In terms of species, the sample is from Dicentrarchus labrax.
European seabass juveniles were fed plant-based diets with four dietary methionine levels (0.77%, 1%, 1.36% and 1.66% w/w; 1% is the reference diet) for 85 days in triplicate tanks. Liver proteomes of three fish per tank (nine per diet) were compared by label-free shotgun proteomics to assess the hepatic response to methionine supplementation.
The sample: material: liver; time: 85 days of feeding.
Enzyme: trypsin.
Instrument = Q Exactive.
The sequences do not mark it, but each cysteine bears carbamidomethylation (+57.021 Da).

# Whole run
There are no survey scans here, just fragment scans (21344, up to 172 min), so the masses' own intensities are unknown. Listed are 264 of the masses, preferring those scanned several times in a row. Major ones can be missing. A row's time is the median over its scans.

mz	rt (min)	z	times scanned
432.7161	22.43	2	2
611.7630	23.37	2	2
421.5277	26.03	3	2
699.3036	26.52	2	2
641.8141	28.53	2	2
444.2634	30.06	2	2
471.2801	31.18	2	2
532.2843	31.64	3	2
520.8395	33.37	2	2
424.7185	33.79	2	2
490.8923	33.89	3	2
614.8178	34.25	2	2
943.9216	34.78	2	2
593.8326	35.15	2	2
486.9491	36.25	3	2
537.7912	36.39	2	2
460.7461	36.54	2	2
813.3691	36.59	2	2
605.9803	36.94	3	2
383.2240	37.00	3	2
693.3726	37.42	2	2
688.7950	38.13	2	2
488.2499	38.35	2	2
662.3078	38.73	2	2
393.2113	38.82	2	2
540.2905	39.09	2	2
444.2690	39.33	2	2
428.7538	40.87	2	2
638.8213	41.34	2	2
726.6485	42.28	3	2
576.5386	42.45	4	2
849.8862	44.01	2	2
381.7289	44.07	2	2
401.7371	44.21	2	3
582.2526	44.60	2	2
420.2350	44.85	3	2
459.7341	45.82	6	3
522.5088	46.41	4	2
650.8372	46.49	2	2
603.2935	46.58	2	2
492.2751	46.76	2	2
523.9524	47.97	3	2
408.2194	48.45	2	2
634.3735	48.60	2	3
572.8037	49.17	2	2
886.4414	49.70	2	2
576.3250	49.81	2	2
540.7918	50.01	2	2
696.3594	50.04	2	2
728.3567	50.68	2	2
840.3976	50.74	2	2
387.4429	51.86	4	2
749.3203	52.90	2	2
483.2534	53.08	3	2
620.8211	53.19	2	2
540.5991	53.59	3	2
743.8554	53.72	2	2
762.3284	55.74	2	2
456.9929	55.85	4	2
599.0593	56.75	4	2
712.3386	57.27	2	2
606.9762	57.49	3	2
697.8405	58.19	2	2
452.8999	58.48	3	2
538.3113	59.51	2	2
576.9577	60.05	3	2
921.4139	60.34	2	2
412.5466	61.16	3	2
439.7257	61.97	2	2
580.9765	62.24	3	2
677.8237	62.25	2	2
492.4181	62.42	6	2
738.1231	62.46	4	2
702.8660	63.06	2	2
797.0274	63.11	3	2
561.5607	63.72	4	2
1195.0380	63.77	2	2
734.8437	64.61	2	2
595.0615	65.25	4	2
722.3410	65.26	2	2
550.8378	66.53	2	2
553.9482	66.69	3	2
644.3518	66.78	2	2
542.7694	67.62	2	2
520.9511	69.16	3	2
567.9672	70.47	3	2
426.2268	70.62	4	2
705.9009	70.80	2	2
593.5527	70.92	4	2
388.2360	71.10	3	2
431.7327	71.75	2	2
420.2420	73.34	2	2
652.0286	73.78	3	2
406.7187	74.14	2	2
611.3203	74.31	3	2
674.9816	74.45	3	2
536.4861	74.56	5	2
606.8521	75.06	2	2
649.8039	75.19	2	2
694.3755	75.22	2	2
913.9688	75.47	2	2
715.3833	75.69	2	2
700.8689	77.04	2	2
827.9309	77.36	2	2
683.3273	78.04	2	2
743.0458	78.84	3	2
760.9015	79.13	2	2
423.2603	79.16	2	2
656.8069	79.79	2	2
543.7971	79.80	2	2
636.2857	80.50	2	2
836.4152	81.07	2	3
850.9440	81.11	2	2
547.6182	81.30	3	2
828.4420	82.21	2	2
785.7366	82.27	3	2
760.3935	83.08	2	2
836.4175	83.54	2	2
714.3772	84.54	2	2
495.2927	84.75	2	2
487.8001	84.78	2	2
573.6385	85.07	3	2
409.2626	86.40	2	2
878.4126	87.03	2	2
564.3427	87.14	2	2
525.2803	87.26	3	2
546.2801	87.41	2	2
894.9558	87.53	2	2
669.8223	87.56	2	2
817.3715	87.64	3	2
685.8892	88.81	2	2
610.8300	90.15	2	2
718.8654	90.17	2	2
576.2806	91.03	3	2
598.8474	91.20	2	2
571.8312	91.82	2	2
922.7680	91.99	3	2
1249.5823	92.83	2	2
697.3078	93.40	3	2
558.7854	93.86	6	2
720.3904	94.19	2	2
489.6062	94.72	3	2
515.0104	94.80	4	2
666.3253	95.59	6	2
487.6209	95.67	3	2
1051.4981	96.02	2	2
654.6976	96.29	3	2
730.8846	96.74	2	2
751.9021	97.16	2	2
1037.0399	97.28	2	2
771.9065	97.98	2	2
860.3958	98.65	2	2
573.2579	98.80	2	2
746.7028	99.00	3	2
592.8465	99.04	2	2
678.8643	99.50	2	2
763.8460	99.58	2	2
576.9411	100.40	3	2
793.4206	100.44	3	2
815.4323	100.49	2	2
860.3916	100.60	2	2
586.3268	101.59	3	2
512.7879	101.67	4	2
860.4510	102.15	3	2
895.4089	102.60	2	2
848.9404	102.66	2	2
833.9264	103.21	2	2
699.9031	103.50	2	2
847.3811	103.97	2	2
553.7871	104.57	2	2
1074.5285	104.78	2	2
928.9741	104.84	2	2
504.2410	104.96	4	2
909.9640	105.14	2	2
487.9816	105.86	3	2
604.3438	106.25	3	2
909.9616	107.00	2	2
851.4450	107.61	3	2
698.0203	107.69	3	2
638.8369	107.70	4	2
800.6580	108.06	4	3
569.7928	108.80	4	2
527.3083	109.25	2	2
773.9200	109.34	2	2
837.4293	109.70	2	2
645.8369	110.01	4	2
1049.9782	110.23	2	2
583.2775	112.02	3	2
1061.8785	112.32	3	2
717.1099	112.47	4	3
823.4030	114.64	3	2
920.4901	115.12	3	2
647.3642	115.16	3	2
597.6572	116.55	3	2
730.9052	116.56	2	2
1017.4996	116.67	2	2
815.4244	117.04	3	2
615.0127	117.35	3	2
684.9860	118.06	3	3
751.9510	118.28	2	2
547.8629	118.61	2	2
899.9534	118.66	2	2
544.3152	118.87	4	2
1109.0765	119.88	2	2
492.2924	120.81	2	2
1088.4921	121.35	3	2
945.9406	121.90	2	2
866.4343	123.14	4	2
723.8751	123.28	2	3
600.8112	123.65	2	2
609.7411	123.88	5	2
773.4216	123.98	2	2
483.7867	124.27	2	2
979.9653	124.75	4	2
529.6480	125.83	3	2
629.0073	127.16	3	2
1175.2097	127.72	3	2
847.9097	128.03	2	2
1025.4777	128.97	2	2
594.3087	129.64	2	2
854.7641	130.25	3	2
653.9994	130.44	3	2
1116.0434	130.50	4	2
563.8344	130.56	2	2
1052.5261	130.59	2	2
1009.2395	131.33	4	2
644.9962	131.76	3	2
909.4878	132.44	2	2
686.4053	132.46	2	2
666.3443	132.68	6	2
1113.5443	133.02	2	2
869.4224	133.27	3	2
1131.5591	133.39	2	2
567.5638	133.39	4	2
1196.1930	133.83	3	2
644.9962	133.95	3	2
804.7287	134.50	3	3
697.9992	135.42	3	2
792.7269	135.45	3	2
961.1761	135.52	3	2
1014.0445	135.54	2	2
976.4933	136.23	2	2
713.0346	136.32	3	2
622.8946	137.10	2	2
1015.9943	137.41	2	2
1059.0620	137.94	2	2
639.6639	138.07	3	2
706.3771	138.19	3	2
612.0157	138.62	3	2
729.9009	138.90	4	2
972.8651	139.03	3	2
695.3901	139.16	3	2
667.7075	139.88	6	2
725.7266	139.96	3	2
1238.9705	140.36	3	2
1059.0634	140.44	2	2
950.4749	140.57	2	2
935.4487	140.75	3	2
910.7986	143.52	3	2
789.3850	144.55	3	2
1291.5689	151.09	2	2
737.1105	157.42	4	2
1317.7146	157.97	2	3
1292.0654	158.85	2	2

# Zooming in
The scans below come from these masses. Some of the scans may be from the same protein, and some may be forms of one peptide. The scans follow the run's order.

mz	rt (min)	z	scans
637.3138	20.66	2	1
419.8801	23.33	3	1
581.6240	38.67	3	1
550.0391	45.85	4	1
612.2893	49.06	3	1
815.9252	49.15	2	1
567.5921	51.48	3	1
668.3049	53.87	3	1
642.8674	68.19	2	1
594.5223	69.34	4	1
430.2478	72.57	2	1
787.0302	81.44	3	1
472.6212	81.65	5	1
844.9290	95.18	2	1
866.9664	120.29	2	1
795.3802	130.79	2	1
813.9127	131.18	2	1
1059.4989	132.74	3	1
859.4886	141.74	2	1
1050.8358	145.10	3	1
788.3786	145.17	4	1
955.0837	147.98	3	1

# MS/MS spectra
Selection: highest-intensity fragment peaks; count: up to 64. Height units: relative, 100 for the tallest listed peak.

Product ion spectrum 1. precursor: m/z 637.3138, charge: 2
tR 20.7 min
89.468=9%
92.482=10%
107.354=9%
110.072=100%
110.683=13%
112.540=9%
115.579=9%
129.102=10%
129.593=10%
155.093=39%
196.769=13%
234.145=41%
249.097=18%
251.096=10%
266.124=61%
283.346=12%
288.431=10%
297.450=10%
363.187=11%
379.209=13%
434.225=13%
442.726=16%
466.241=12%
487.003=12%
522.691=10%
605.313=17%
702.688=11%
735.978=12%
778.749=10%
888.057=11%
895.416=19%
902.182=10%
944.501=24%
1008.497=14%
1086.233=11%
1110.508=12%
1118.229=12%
Marked peaks: 234.145 y2; 363.187 y3; 434.225 y4; 895.416 y8; 1008.497 y9; 266.124 b2; 379.209 b3; 466.241 b4; 129.102 y1-H2O; 944.501 y9-CH4SO; 249.097 b2-NH3; 605.313 parent-CH4SO^2; 110.072 H immonium
Best match: HQISM(+15.99)QVAESK
Estimated confidence: 99%
Lower-ranked matches: n/a
Protein: Phospholipid/glycerol acyltransferase domain-containing protein (agpat3, A0A8P4G089)

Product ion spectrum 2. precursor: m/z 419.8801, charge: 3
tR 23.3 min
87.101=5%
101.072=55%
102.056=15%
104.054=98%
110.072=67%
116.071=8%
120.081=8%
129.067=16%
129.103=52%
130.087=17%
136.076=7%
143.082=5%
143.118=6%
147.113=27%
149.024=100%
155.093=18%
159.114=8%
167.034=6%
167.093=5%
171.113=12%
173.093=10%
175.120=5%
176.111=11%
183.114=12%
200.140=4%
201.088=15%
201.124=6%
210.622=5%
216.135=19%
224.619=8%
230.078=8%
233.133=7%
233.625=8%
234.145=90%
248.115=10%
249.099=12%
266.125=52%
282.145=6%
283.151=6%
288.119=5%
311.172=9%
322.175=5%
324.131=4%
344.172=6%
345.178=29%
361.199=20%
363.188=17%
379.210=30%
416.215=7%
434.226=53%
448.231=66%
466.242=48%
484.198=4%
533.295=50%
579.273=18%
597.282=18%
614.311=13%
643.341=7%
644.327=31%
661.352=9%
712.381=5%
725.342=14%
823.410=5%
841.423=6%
Compared with scan 1, the neutral mass is about 15.99 Da lighter. Recurring here: that scan's b2, b3, b4, y2, y3 and y4.
Marked peaks: 147.113 y1; 234.145 y2; 363.188 y3; 434.226 y4; 533.295 y5; 661.352 y6; 266.125 b2; 379.210 b3; 466.242 b4; 233.625 b4^2; 597.282 b5; 725.342 b6; 448.231 b8^2; 129.103 y1-H2O; 130.087 y1-NH3; 216.135 y2-H2O; 345.178 y3-H2O; 173.093 y3-H2O^2; 416.215 y4-H2O; 643.341 y6-H2O; 644.327 y6-NH3; 322.175 y6-H2O^2; 248.115 b2-H2O; 249.099 b2-NH3; 361.199 b3-H2O; 224.619 b4-H2O^2; 579.273 b5-H2O; 143.118 int VA-CO; 171.113 int VA; 183.114 int IS-H2O; 201.088 int AE; 201.124 int IS; 288.119 int AES; 101.072 Q immonium; 102.056 E immonium; 104.054 M immonium; 110.072 H immonium
Best match: HQISMQVAESK
Estimated confidence: 99%
Lower-ranked matches: n/a
Protein: Phospholipid/glycerol acyltransferase domain-containing protein (agpat3, A0A8P4G089)

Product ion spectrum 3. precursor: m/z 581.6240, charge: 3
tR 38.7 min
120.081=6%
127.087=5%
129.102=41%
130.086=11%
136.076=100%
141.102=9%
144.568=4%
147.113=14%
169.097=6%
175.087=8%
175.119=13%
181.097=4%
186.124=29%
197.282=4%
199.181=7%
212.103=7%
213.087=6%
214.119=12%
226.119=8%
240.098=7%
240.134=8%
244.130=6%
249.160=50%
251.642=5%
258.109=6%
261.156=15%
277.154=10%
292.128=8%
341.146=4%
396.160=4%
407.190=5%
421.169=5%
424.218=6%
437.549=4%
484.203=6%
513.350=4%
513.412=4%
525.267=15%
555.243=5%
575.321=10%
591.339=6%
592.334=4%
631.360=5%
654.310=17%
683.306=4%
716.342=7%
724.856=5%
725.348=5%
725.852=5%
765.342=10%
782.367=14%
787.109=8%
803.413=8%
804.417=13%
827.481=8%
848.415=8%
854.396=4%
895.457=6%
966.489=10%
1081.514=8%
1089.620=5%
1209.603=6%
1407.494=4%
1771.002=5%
Marked peaks: 147.113 y1; 261.156 y2; 424.218 y3; 525.267 y4; 654.310 y5; 782.367 y6; 895.457 y7; 966.489 y8; 1081.514 y9; 1209.603 y10; 277.154 b2; 848.415 b7; 129.102 y1-H2O; 130.086 y1-NH3; 244.130 y2-NH3; 407.190 y3-NH3; 765.342 y6-NH3; 724.856 y12-H2O^2; 725.348 y12-NH3^2; 249.160 a2; 240.098 int QE-H2O; 258.109 int QE; 292.128 int YQ; 421.169 int YQE; 136.076 Y immonium; 725.852 y12-NH3^2 M+1
Best match: LYQEKDALQETYNK
Estimated confidence: 99%
Lower-ranked matches: n/a
Protein: Phospholipid/glycerol acyltransferase domain-containing protein (agpat3, A0A8P4G089)

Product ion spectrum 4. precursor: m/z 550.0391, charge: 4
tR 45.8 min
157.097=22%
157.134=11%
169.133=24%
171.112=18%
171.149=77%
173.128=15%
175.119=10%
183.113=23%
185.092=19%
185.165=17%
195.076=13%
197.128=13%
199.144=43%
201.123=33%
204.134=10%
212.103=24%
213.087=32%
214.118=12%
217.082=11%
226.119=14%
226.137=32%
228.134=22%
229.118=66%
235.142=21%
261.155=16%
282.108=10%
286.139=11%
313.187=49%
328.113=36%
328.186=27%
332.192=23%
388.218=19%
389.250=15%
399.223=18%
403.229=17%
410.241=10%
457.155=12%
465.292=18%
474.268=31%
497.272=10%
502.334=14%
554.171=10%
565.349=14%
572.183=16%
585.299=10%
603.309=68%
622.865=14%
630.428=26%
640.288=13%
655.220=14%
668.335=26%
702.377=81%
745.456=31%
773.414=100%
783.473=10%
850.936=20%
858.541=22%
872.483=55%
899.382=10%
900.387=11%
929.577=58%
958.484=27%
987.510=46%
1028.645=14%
Marked peaks: 389.250 y3; 502.334 y4; 630.428 y5; 745.456 y6; 858.541 y7; 929.577 y8; 465.292 y8^2; 1028.645 y9; 565.349 y10^2; 622.865 y11^2; 850.936 y15^2; 199.144 b2; 313.187 b3; 410.241 b4; 497.272 b5; 171.149 a2; 328.113 int PDD; 457.155 int PDDE; 572.183 int PDDED
Best match: VVNPSPDDEDTVAIDKLNKK
Estimated confidence: 99%
Lower-ranked matches: n/a
Protein: Catechol-O-methyltransferase domain-containing protein 1 (COMTD1, E6ZHH2)
Likely also present: IDVAVEAAAGGK, charge 2, m/z 550.80; its peaks: 204.134 y2; 229.118 b2; 261.155 y3; 328.186 b3; 332.192 y4; 399.223 b4; 403.229 y5; 474.268 y6; 603.309 y7; 702.377 y8; 773.414 y9; 872.483 y10; 987.510 y11

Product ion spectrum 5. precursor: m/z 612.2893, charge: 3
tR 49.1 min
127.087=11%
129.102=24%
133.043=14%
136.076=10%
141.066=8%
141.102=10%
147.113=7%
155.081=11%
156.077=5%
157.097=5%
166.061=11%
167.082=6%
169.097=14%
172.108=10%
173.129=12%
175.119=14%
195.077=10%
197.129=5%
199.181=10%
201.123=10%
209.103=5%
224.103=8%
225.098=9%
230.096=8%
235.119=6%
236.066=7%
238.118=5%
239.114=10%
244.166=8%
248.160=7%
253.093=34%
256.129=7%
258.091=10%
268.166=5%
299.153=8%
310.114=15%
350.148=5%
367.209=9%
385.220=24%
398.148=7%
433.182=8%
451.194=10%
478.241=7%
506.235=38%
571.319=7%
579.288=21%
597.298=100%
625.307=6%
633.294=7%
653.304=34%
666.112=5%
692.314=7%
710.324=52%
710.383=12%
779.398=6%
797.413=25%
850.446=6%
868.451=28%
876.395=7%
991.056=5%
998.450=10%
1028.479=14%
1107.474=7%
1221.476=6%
Marked peaks: 147.113 y1; 248.160 y2; 385.220 y3; 597.298 y5; 299.153 y5^2; 710.383 y6; 797.413 y7; 868.451 y8; 1028.479 y9; 253.093 b2; 310.114 b3; 506.235 b5; 653.304 b6; 710.324 b7; 129.102 y1-H2O; 367.209 y3-H2O; 579.288 y5-H2O; 779.398 y7-H2O; 850.446 y8-H2O; 692.314 b7-H2O; 1107.474 b11-H2O; 225.098 a2; 478.241 a5; 625.307 a6; 127.087 int GP-CO; 155.081 int GP; 173.129 int SL-CO; 197.129 int PV; 201.123 int SL; 230.096 int PC-CO; 239.114 int HT; 258.091 int PC; 350.148 int PDH; 451.194 int PDHT; 133.043 C(cam) immonium
Best match: DHGPVFGPCASLPDHTK
Estimated confidence: 99%
Lower-ranked matches: n/a
Protein: Retinaldehyde binding protein 1b (rlbp1b, A0A8C4GFL1)

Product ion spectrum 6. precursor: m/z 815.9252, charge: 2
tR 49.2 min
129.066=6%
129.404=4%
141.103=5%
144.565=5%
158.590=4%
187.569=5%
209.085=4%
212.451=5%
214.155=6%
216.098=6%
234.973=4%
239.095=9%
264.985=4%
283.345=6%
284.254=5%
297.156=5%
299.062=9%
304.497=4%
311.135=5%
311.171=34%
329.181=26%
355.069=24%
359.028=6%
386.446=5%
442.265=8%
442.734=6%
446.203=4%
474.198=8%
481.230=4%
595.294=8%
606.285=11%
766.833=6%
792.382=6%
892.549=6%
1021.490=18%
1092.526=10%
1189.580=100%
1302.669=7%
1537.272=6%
Marked peaks: 606.285 y6; 792.382 y8; 1021.490 y11; 1092.526 y12; 1189.580 y13; 595.294 y13^2; 1302.669 y14; 329.181 b3; 442.265 b4; 311.171 b3-H2O; 129.066 int AG; 216.098 int SQ; 297.156 int PAGA
Best match: LSQLPAGATSVGAESSR
Estimated confidence: 90%
Lower-ranked matches: n/a
Protein: Chromatin-modifying protein 1a (chmp1a, A0A8C4HD08)

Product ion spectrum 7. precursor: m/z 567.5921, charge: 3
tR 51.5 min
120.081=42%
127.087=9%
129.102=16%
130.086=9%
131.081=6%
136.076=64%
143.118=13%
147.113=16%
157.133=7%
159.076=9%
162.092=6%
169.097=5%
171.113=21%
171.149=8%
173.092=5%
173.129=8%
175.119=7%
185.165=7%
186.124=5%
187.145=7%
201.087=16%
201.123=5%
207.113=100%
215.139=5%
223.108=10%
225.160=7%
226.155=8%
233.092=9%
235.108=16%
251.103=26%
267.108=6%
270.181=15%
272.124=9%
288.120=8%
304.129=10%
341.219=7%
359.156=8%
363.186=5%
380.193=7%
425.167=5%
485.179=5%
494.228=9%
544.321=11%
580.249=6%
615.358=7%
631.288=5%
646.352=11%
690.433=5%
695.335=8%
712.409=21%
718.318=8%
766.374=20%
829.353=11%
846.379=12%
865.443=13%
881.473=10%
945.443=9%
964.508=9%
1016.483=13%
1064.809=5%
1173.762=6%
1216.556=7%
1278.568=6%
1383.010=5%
Marked peaks: 147.113 y1; 363.186 y3; 494.228 y4; 631.288 y5; 718.318 y6; 846.379 y7; 945.443 y8; 1016.483 y9; 1216.556 y11; 235.108 b2; 129.102 y1-H2O; 130.086 y1-NH3; 173.092 y3-H2O^2; 829.353 y7-NH3; 207.113 a2; 131.081 int SA-CO; 143.118 int AV-CO; 159.076 int SA; 171.113 int AV; 201.087 int AE; 223.108 int YS-CO; 233.092 int YS-H2O; 251.103 int YS; 272.124 int AEA; 288.120 int SAE; 359.156 int SAEA; 485.179 int HMTD; 120.081 F immonium; 136.076 Y immonium
Best match: SFYSAEAVQSHMTDK
Estimated confidence: 99%
Lower-ranked matches: n/a
Protein: Cytoplasmic 60S subunit biogenesis factor ZNF622 (A0A8C4ILH3)

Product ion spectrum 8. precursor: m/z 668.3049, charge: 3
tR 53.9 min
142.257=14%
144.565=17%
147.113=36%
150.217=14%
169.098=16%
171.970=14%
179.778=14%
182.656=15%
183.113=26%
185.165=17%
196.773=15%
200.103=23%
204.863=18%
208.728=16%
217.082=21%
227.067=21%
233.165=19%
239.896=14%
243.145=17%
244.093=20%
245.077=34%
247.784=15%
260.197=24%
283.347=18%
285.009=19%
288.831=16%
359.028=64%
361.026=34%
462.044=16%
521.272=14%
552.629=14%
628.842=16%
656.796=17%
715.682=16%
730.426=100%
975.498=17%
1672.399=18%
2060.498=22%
Marked peaks: no assignments
Best match: unidentified

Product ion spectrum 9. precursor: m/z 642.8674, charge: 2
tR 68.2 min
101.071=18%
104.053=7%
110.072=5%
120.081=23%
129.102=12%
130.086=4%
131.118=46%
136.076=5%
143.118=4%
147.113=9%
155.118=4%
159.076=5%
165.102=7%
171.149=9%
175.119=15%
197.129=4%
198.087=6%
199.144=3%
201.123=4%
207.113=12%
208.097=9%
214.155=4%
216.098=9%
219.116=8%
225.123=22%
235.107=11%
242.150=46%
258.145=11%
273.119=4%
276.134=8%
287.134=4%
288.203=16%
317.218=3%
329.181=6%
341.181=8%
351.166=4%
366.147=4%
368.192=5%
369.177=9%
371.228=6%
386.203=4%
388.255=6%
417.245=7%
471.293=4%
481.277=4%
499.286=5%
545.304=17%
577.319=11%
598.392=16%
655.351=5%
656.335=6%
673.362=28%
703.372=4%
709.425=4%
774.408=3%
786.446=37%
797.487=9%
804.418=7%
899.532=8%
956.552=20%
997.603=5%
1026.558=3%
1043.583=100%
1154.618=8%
Marked peaks: 175.119 y1; 288.203 y2; 417.245 y3; 545.304 y4; 673.362 y5; 786.446 y6; 899.532 y7; 956.552 y8; 1043.583 y9; 242.150 b2; 329.181 b3; 386.203 b4; 499.286 b5; 655.351 y5-H2O; 656.335 y5-NH3; 1026.558 y9-NH3; 1154.618 y10-NH3; 577.319 y10-H2O^2; 225.123 b2-NH3; 368.192 b4-H2O; 369.177 b4-NH3; 481.277 b5-H2O; 214.155 a2; 471.293 a5; 198.087 int QS-H2O; 216.098 int QS; 258.145 int SGL; 273.119 int QSG; 371.228 int SGLL; 101.071 Q immonium
Best match: IQSGLLQQELR
Estimated confidence: 99%
Lower-ranked matches: n/a
Protein: NAD(P)(+)--arginine ADP-ribosyltransferase (A0A8C4E7F5)

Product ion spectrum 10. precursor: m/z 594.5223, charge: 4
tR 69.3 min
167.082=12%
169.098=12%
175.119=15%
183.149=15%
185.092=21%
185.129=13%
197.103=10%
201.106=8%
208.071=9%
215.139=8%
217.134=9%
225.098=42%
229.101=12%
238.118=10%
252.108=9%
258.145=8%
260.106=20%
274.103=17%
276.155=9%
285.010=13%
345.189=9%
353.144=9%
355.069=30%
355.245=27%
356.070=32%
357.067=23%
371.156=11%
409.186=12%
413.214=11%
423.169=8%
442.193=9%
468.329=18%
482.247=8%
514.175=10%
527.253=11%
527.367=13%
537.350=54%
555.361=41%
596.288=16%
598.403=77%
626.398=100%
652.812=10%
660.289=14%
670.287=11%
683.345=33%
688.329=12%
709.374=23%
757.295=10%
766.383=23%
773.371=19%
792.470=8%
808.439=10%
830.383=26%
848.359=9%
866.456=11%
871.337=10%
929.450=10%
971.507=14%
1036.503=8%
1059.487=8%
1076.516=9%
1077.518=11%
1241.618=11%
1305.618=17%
Marked peaks: 175.119 y1; 409.186 y3; 660.289 y5; 773.371 y6; 225.098 b2; 514.175 b4; 757.295 b6; 871.337 b7; 345.189 y3-CH4SO; 482.247 y4-CH4SO; 596.288 y5-CH4SO; 709.374 y6-CH4SO; 808.439 y7-CH4SO; 971.507 y8-CH4SO; 197.103 a2
Best match: SHCEKDNPLMQYVLNHSM(+15.99)R
Estimated confidence: 90%
Lower-ranked matches: n/a
Protein: Catechol-O-methyltransferase domain-containing protein 1 (COMTD1, E6ZHH2)

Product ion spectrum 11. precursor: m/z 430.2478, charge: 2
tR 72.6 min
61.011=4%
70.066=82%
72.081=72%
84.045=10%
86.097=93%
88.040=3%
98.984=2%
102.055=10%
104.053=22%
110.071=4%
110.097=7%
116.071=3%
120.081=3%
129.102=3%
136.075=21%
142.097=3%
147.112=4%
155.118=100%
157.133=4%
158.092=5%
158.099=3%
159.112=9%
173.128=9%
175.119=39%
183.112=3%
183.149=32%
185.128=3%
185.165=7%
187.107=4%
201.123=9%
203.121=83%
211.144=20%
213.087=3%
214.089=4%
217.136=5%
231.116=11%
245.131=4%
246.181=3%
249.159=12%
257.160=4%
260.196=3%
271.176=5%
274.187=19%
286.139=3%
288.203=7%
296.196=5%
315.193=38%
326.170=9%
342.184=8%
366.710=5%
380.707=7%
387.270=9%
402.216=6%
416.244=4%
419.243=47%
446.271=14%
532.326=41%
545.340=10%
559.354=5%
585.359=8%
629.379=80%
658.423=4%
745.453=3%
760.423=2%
Marked peaks: 175.119 y1; 288.203 y2; 419.243 y3; 532.326 y4; 629.379 y5; 315.193 y5^2; 760.423 y6; 231.116 b2; 158.092 y1-NH3; 271.176 y2-NH3; 402.216 y3-NH3; 203.121 a2; 183.149 int PL-CO; 211.144 int PL; 217.136 int LM-CO; 245.131 int LM; 342.184 int MPL; 70.066 P immonium; 72.081 V immonium; 86.097 L/I immonium; 104.053 M immonium
Best match: VMPLMIR
Estimated confidence: 99%
Lower-ranked matches: n/a
Protein: selenide, water dikinase (A0A8C4E5E9)
Likely also present: LSLVALSR, charge 2, m/z 429.77; its peaks: 201.123 b2; 446.271 y4; 545.340 y5; 658.423 y6; 745.453 y7

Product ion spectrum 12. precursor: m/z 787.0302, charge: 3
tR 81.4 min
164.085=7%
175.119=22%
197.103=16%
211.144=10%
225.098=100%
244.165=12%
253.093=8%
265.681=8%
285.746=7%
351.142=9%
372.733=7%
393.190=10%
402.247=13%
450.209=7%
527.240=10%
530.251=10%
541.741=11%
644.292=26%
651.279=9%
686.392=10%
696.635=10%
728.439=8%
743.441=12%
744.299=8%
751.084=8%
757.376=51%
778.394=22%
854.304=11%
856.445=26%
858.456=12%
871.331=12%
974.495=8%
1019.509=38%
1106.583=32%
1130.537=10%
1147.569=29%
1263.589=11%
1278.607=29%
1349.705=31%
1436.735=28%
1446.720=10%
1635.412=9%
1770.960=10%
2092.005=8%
Relative to scan 10, the neutral mass is about 15.99 Da lighter. Shared peaks include that scan's b2, b7 and y1. Shifted by that mass: that scan's y3 to 393.190, y5 to 644.292, y6 to 757.376.
Marked peaks: 175.119 y1; 393.190 y3; 530.251 y4; 644.292 y5; 757.376 y6; 856.445 y7; 1019.509 y8; 1147.569 y9; 1278.607 y10; 225.098 b2; 871.331 b7; 1130.537 y9-NH3; 854.304 b7-NH3; 197.103 a2; 211.144 int PL
Best match: SHCEKDNPLMQYVLNHSMR
Estimated confidence: 99%
Lower-ranked matches: n/a
Protein: Catechol-O-methyltransferase domain-containing protein 1 (COMTD1, E6ZHH2)

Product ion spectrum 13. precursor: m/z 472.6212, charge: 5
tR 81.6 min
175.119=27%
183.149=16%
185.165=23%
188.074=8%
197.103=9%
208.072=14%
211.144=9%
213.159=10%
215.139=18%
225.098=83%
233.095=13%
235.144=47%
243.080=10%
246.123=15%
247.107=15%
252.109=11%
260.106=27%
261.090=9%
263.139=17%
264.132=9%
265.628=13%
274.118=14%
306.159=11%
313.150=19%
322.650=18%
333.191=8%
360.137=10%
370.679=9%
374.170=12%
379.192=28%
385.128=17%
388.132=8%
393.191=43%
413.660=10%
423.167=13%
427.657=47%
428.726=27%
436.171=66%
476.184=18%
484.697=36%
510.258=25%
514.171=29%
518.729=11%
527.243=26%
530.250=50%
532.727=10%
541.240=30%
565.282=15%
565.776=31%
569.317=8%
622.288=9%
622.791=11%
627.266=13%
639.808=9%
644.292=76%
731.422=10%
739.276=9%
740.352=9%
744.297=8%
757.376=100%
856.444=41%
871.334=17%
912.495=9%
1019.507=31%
The same neutral mass as scan 12, in a different charge state and at about the same time. The peaks in common include that scan's b7, y1, y3, y4, y5, y6, y7 and y8.
Marked peaks: 175.119 y1; 306.159 y2; 393.191 y3; 530.250 y4; 265.628 y4^2; 644.292 y5; 322.650 y5^2; 757.376 y6; 379.192 y6^2; 856.444 y7; 428.726 y7^2; 1019.507 y8; 510.258 y8^2; 639.808 y10^2; 225.098 b2; 385.128 b3; 514.171 b4; 871.334 b7; 436.171 b7^2; 484.697 b8^2; 541.240 b9^2; 627.266 y5-NH3; 740.352 y6-NH3; 370.679 y6-NH3^2; 565.282 y9-H2O^2; 565.776 y9-NH3^2; 739.276 b6-H2O; 427.657 b7-NH3^2; 476.184 b8-NH3^2; 532.727 b9-NH3^2; 183.149 int PL-CO; 185.165 int VL-CO; 211.144 int PL; 213.159 int VL; 235.144 int YV-CO; 252.109 int NH; 260.106 int MQ; 263.139 int YV; 423.167 int MQY
Best match: SHCEKDNPLMQYVLNHSMR
Estimated confidence: 99%
Lower-ranked matches: n/a
Protein: Catechol-O-methyltransferase domain-containing protein 1 (COMTD1, E6ZHH2)

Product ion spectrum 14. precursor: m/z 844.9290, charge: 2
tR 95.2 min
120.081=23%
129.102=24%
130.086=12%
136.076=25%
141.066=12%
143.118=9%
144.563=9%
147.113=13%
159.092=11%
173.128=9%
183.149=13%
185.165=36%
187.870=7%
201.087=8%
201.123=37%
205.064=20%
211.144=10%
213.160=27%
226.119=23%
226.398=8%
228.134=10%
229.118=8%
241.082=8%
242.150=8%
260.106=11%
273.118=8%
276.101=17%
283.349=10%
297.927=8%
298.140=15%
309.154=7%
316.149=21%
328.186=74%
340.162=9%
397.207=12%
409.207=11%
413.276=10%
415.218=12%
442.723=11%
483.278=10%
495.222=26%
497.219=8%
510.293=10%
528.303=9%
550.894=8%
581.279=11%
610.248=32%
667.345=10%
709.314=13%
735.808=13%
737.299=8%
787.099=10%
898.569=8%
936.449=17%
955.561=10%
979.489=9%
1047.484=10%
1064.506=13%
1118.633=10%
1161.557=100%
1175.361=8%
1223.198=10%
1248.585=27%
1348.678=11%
Marked peaks: 147.113 y1; 495.222 y4; 610.248 y5; 709.314 y6; 936.449 y8; 1064.506 y9; 1161.557 y10; 581.279 y10^2; 1248.585 y11; 213.160 b2; 328.186 b3; 528.303 b5; 129.102 y1-H2O; 130.086 y1-NH3; 1047.484 y9-NH3; 510.293 b5-H2O; 185.165 a2; 173.128 int LS-CO; 201.123 int LS; 226.119 int PQ; 228.134 int NL; 229.118 int DL; 298.140 int DLS-H2O; 316.149 int DLS; 340.162 int PQN; 415.218 int VDLS; 667.345 int PQNLVD
Best match: LVDLSPQNLVDCSTK
Estimated confidence: 99%
Lower-ranked matches: n/a
Protein: Cathepsin S, ortholog 2, tandem duplicate 2 (A0A8P4FUY8)

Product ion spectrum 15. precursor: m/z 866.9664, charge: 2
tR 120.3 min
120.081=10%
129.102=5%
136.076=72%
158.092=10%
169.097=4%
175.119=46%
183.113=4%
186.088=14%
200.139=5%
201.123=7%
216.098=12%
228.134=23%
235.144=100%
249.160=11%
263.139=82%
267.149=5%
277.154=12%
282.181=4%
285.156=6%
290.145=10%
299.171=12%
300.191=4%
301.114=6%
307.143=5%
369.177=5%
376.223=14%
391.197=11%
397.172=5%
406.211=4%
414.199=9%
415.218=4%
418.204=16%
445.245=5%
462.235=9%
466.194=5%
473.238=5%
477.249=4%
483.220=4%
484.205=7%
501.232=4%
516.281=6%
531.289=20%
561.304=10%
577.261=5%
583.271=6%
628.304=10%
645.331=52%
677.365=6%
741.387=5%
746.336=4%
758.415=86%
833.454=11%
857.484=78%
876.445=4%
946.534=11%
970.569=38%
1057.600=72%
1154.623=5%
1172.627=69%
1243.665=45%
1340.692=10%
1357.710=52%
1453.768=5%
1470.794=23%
Marked peaks: 175.119 y1; 290.145 y2; 418.204 y3; 531.289 y4; 645.331 y5; 758.415 y6; 857.484 y7; 970.569 y8; 1057.600 y9; 1172.627 y10; 1243.665 y11; 1357.710 y12; 1470.794 y13; 263.139 b2; 376.223 b3; 561.304 b5; 876.445 b8; 158.092 y1-NH3; 628.304 y5-NH3; 741.387 y6-NH3; 1154.623 y10-H2O; 1340.692 y12-NH3; 1453.768 y13-NH3; 473.238 b4-NH3; 746.336 b7-NH3; 235.144 a2; 183.113 int SL-H2O; 186.088 int NA; 200.139 int LN-CO; 201.123 int SL; 228.134 int LN; 249.160 int YL-CO; 277.154 int YL; 282.181 int SLV-H2O; 299.171 int LNA; 300.191 int SLV; 301.114 int NAD; 391.197 int YLN; 414.199 int LNAD; 415.218 int DSLV; 462.235 int YLNA; 136.076 Y immonium
Best match: VYLNADSLVLNLQDR
Estimated confidence: 99%
Lower-ranked matches: n/a
Protein: Prohibitin (A0A8C4DYI6)
Likely also present: SQFGANAILGVSLAVCK, charge 2, m/z 867.97; its peaks: 216.098 b2; 307.143 y2; 406.211 y3; 477.249 y4; 677.365 y6; 833.454 y8; 946.534 y9

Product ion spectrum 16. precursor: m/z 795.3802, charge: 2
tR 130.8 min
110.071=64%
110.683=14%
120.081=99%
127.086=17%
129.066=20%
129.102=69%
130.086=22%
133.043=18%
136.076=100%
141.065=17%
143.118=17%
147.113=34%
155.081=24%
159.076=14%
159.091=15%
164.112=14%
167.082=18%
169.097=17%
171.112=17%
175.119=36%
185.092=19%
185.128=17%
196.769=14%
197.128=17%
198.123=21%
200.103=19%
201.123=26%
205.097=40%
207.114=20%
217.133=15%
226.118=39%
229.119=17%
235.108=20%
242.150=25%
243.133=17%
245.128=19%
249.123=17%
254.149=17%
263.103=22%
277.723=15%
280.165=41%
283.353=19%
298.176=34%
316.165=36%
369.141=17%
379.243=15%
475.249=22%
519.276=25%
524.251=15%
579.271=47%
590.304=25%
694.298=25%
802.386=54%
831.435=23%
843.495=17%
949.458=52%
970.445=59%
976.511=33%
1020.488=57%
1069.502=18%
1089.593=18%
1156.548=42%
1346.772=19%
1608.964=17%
Marked peaks: no assignments
Best match: not identified

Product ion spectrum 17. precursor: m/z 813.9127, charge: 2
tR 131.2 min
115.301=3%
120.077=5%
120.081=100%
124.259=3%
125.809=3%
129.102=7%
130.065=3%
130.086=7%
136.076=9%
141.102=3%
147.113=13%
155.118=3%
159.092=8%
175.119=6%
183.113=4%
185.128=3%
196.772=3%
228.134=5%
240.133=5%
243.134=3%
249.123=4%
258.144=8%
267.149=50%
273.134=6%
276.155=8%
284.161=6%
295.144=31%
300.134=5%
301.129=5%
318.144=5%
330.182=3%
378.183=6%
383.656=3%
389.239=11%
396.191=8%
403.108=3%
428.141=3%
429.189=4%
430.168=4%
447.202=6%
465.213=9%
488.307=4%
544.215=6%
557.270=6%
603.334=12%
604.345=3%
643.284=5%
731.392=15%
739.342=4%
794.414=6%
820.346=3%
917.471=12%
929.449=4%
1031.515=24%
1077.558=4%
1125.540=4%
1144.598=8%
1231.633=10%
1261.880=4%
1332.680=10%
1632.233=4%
Marked peaks: 147.113 y1; 276.155 y2; 389.239 y3; 488.307 y4; 603.334 y5; 731.392 y6; 917.471 y7; 1031.515 y8; 1144.598 y9; 1231.633 y10; 1332.680 y11; 295.144 b2; 396.191 b3; 129.102 y1-H2O; 130.086 y1-NH3; 258.144 y2-H2O; 378.183 b3-H2O; 465.213 b4-H2O; 267.149 a2; 228.134 int IN; 243.134 int IE; 249.123 int FT; 273.134 int NW-CO; 301.129 int NW; 429.189 int NWQ; 430.168 int WQD; 544.215 int NWQD; 120.081 F immonium; 159.092 W immonium
Best match: FFTSINWQDVIEK
Estimated confidence: 99%
Lower-ranked matches: n/a
Protein: non-specific serine/threonine protein kinase (A0A8P4KN27)

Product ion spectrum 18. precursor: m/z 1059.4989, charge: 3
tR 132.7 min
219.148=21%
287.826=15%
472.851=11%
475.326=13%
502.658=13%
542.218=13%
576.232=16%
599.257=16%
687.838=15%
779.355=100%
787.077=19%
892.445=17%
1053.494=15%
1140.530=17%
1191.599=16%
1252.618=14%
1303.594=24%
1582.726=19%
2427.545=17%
Marked peaks: 779.355 y7; 892.445 y8; 1582.726 y14; 1140.530 b10; 1303.594 b11; 219.148 a2; 1053.494 parent-H2O^3; 576.232 int PSEFD
Best match: VFVHGDELENYYKEFDADILPSEFDGK
Estimated confidence: 60%
Lower-ranked matches: n/a
Protein: Retinaldehyde binding protein 1b (rlbp1b, A0A8C4GFL1), if the peptide is right

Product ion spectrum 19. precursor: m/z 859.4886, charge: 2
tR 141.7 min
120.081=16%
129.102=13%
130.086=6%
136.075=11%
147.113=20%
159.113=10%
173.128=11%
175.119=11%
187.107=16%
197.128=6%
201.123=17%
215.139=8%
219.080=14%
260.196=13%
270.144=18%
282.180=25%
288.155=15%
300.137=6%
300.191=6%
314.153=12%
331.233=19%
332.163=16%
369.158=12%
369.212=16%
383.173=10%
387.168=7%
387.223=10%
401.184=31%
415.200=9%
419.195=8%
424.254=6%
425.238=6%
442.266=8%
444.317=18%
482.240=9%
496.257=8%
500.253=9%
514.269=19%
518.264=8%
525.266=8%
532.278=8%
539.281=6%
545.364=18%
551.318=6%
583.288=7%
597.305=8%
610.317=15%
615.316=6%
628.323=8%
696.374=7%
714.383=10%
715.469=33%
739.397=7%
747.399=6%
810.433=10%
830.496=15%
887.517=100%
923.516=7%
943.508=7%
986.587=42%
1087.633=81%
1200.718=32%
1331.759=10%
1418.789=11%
Marked peaks: 147.113 y1; 260.196 y2; 331.233 y3; 444.317 y4; 545.364 y5; 715.469 y7; 830.496 y8; 887.517 y9; 986.587 y10; 1087.633 y11; 1200.718 y12; 1331.759 y13; 1418.789 y14; 187.107 b2; 300.191 b3; 387.223 b4; 518.264 b5; 129.102 y1-H2O; 130.086 y1-NH3; 282.180 b3-H2O; 369.212 b4-H2O; 500.253 b5-H2O; 714.383 b7-H2O; 159.113 a2; 173.128 int SL-CO; 197.128 int LT-H2O; 201.123 int SL; 215.139 int LT; 219.080 int SM; 270.144 int SLS-H2O; 288.155 int SLS; 314.153 int LSM-H2O; 332.163 int LSM; 419.195 int SLSM
Best match: VSLSMLTVGDGLTLAIK
Estimated confidence: 99%
Lower-ranked matches: n/a
Protein: Catechol-O-methyltransferase domain-containing protein 1 (COMTD1, E6ZHH2)

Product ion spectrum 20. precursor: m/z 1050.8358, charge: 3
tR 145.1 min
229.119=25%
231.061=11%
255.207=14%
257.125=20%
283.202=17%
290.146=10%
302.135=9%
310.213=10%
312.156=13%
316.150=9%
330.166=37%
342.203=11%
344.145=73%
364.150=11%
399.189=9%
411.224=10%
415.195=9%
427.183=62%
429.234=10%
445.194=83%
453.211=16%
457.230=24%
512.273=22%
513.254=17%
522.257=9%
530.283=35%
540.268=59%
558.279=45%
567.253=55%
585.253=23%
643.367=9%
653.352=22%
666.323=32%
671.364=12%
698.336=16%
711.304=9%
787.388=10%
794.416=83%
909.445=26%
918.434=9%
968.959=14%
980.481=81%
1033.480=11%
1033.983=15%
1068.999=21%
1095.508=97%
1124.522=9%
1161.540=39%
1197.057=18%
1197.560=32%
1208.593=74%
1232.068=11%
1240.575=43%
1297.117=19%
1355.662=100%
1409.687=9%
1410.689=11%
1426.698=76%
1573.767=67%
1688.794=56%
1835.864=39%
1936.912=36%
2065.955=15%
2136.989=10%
Marked peaks: 290.146 y2; 453.211 y3; 567.253 y4; 666.323 y5; 794.416 y6; 909.445 y7; 980.481 y8; 1095.508 y9; 1208.593 y10; 1355.662 y11; 1426.698 y12; 1573.767 y13; 787.388 y13^2; 1688.794 y14; 1835.864 y15; 918.434 y15^2; 1936.912 y16; 968.959 y16^2; 2065.955 y17; 1033.480 y17^2; 2136.989 y18; 1068.999 y18^2; 1161.540 y20^2; 1197.057 y21^2; 1240.575 y22^2; 1297.117 y23^2; 330.166 b3; 445.194 b4; 558.279 b5; 671.364 b6; 1124.522 y19-NH3^2; 1232.068 y22-NH3^2; 312.156 b3-H2O; 427.183 b4-H2O; 540.268 b5-H2O; 653.352 b6-H2O; 1197.560 b12-NH3; 530.283 a5; 643.367 a6; 229.119 int LD; 231.061 int DD; 257.125 int AGQ; 302.135 int AET; 342.203 int DLL; 344.145 int LDD; 364.150 int TFD; 429.234 int DLLS; 457.230 int LDDL; 1033.983 y17^2 M+1
Best match: TLDDLLSAGQAETFDFAFIDADKVNYDR
Estimated confidence: 99%
Lower-ranked matches: n/a
Protein: Catechol-O-methyltransferase domain-containing protein 1 (COMTD1, E6ZHH2)

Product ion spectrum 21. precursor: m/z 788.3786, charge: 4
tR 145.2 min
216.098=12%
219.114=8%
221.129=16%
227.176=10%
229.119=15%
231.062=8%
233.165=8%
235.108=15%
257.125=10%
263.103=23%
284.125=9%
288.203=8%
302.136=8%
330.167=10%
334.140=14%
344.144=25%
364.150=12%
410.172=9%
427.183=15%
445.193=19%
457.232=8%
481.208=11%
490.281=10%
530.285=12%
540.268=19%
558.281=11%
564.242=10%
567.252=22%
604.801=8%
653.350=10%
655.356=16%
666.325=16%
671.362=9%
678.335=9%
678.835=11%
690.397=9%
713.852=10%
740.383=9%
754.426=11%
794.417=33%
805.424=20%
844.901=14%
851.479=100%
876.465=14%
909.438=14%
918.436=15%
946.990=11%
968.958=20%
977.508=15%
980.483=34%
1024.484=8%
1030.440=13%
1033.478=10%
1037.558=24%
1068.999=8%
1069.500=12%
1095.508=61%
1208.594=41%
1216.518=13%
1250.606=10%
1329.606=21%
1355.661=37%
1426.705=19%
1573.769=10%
Same neutral mass as scan 20, in a different charge state and at about the same time. Shared peaks include scan 20's y10, y11, y12, y13, y15^2, y16^2, y17^2 and y18^2.
Marked peaks: 567.252 y4; 666.325 y5; 794.417 y6; 909.438 y7; 980.483 y8; 1095.508 y9; 1208.594 y10; 604.801 y10^2; 1355.661 y11; 678.335 y11^2; 1426.705 y12; 713.852 y12^2; 1573.769 y13; 844.901 y14^2; 918.436 y15^2; 968.958 y16^2; 1033.478 y17^2; 1068.999 y18^2; 330.167 b3; 445.193 b4; 558.281 b5; 671.362 b6; 1024.484 y17-H2O^2; 427.183 b4-H2O; 540.268 b5-H2O; 653.350 b6-H2O; 740.383 b7-H2O; 530.285 a5; 216.098 int SAG; 219.114 int FA; 227.176 int LL; 229.119 int LD; 231.062 int DD; 235.108 int FD-CO; 257.125 int AGQ; 263.103 int FD; 284.125 int AET-H2O; 302.136 int AET; 334.140 int DFA; 344.144 int LDD; 364.150 int TFD; 410.172 int FDF; 457.232 int LDDL; 481.208 int FDFA; 678.835 y11^2 M+1; 1069.500 y18^2 M+1
Best match: TLDDLLSAGQAETFDFAFIDADKVNYDR
Estimated confidence: 99%
Lower-ranked matches: n/a
Protein: Catechol-O-methyltransferase domain-containing protein 1 (COMTD1, E6ZHH2)

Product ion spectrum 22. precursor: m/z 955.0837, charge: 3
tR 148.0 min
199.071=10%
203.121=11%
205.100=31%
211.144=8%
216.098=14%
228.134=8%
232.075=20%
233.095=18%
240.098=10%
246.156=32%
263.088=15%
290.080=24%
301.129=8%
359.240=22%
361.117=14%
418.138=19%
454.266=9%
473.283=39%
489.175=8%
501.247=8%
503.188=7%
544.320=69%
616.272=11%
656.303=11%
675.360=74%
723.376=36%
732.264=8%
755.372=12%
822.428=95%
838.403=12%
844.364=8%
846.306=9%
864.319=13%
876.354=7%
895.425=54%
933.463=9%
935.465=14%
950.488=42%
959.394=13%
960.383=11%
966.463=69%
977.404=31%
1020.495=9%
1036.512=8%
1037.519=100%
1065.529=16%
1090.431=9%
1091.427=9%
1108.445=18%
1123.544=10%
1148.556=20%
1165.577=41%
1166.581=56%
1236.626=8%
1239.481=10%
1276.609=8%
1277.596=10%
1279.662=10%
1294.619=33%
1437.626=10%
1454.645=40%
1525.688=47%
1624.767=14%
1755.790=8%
Marked peaks: 246.156 y2; 359.240 y3; 473.283 y4; 544.320 y5; 675.360 y6; 822.428 y7; 950.488 y8; 1037.519 y9; 1165.577 y10; 1294.619 y11; 1454.645 y12; 1525.688 y13; 1624.767 y14; 1755.790 y15; 233.095 b2; 864.319 b7; 977.404 b8; 1108.445 b9; 1239.481 b10; 933.463 y8-NH3; 1020.495 y9-NH3; 1148.556 y10-NH3; 1276.609 y11-H2O; 1277.596 y11-NH3; 1437.626 y12-NH3; 732.264 b6-H2O; 846.306 b7-H2O; 959.394 b8-H2O; 960.383 b8-NH3; 1090.431 b9-H2O; 205.100 a2; 216.098 int QS; 228.134 int NI; 232.075 int AC; 263.088 int MM; 290.080 int CE; 301.129 int WN; 361.117 int ACE; 418.138 int CEQ; 489.175 int ACEQ; 501.247 int SWNI; 503.188 int DSWN; 1091.427 b9-H2O M+1; 1166.581 y10 M+1
Best match: TMEDSWNIMMVACEQSQFMANLAR
Estimated confidence: 99%
Lower-ranked matches: n/a
Protein: Catechol-O-methyltransferase domain-containing protein 1 (COMTD1, E6ZHH2)

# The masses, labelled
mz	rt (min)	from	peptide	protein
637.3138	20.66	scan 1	HQISM(+15.99)QVAESK	agpat3
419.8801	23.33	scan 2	HQISMQVAESK	agpat3
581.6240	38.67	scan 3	LYQEKDALQETYNK	agpat3
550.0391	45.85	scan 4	VVNPSPDDEDTVAIDKLNKK	COMTD1
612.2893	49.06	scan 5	DHGPVFGPCASLPDHTK	rlbp1b
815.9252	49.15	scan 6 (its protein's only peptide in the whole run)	LSQLPAGATSVGAESSR	chmp1a (rests on one peptide)
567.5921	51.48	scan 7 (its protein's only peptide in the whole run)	SFYSAEAVQSHMTDK	Cytoplasmic 60S subunit biogenesis factor ZNF622 (A0A8C4ILH3) (rests on one peptide)
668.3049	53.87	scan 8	unknown	-
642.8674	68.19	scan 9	IQSGLLQQELR	NAD(P)(+)--arginine ADP-ribosyltransferase (A0A8C4E7F5)
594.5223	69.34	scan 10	SHCEKDNPLMQYVLNHSM(+15.99)R	COMTD1
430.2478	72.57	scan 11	VMPLMIR	selenide, water dikinase (A0A8C4E5E9)
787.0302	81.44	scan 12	SHCEKDNPLMQYVLNHSMR	COMTD1
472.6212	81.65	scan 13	SHCEKDNPLMQYVLNHSMR	COMTD1
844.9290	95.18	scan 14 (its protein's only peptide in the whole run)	LVDLSPQNLVDCSTK	Cathepsin S, ortholog 2, tandem duplicate 2 (A0A8P4FUY8) (rests on one peptide)
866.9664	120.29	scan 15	VYLNADSLVLNLQDR	Prohibitin (A0A8C4DYI6)
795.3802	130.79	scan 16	unknown	-
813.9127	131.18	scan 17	FFTSINWQDVIEK	non-specific serine/threonine protein kinase (A0A8P4KN27)
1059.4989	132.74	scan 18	VFVHGDELENYYKEFDADILPSEFDGK (uncertain)	rlbp1b, if the peptide is right
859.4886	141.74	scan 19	VSLSMLTVGDGLTLAIK	COMTD1
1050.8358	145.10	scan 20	TLDDLLSAGQAETFDFAFIDADKVNYDR	COMTD1
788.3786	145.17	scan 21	TLDDLLSAGQAETFDFAFIDADKVNYDR	COMTD1
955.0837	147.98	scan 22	TMEDSWNIMMVACEQSQFMANLAR	COMTD1

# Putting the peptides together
- Scans 1, 2 and 3: 2 peptides of Phospholipid/glycerol acyltransferase domain-containing protein (agpat3, A0A8P4G089). These scans cover residues 185-195 and 277-290 of its 377 residues.
- Scans 4, 10, 12, 13, 19, 20, 21 and 22: 5 peptides of Catechol-O-methyltransferase domain-containing protein 1 (COMTD1, E6ZHH2). These scans cover residues 40-58, 70-93, 160-187, 213-232 and 239-255 of its 256 residues.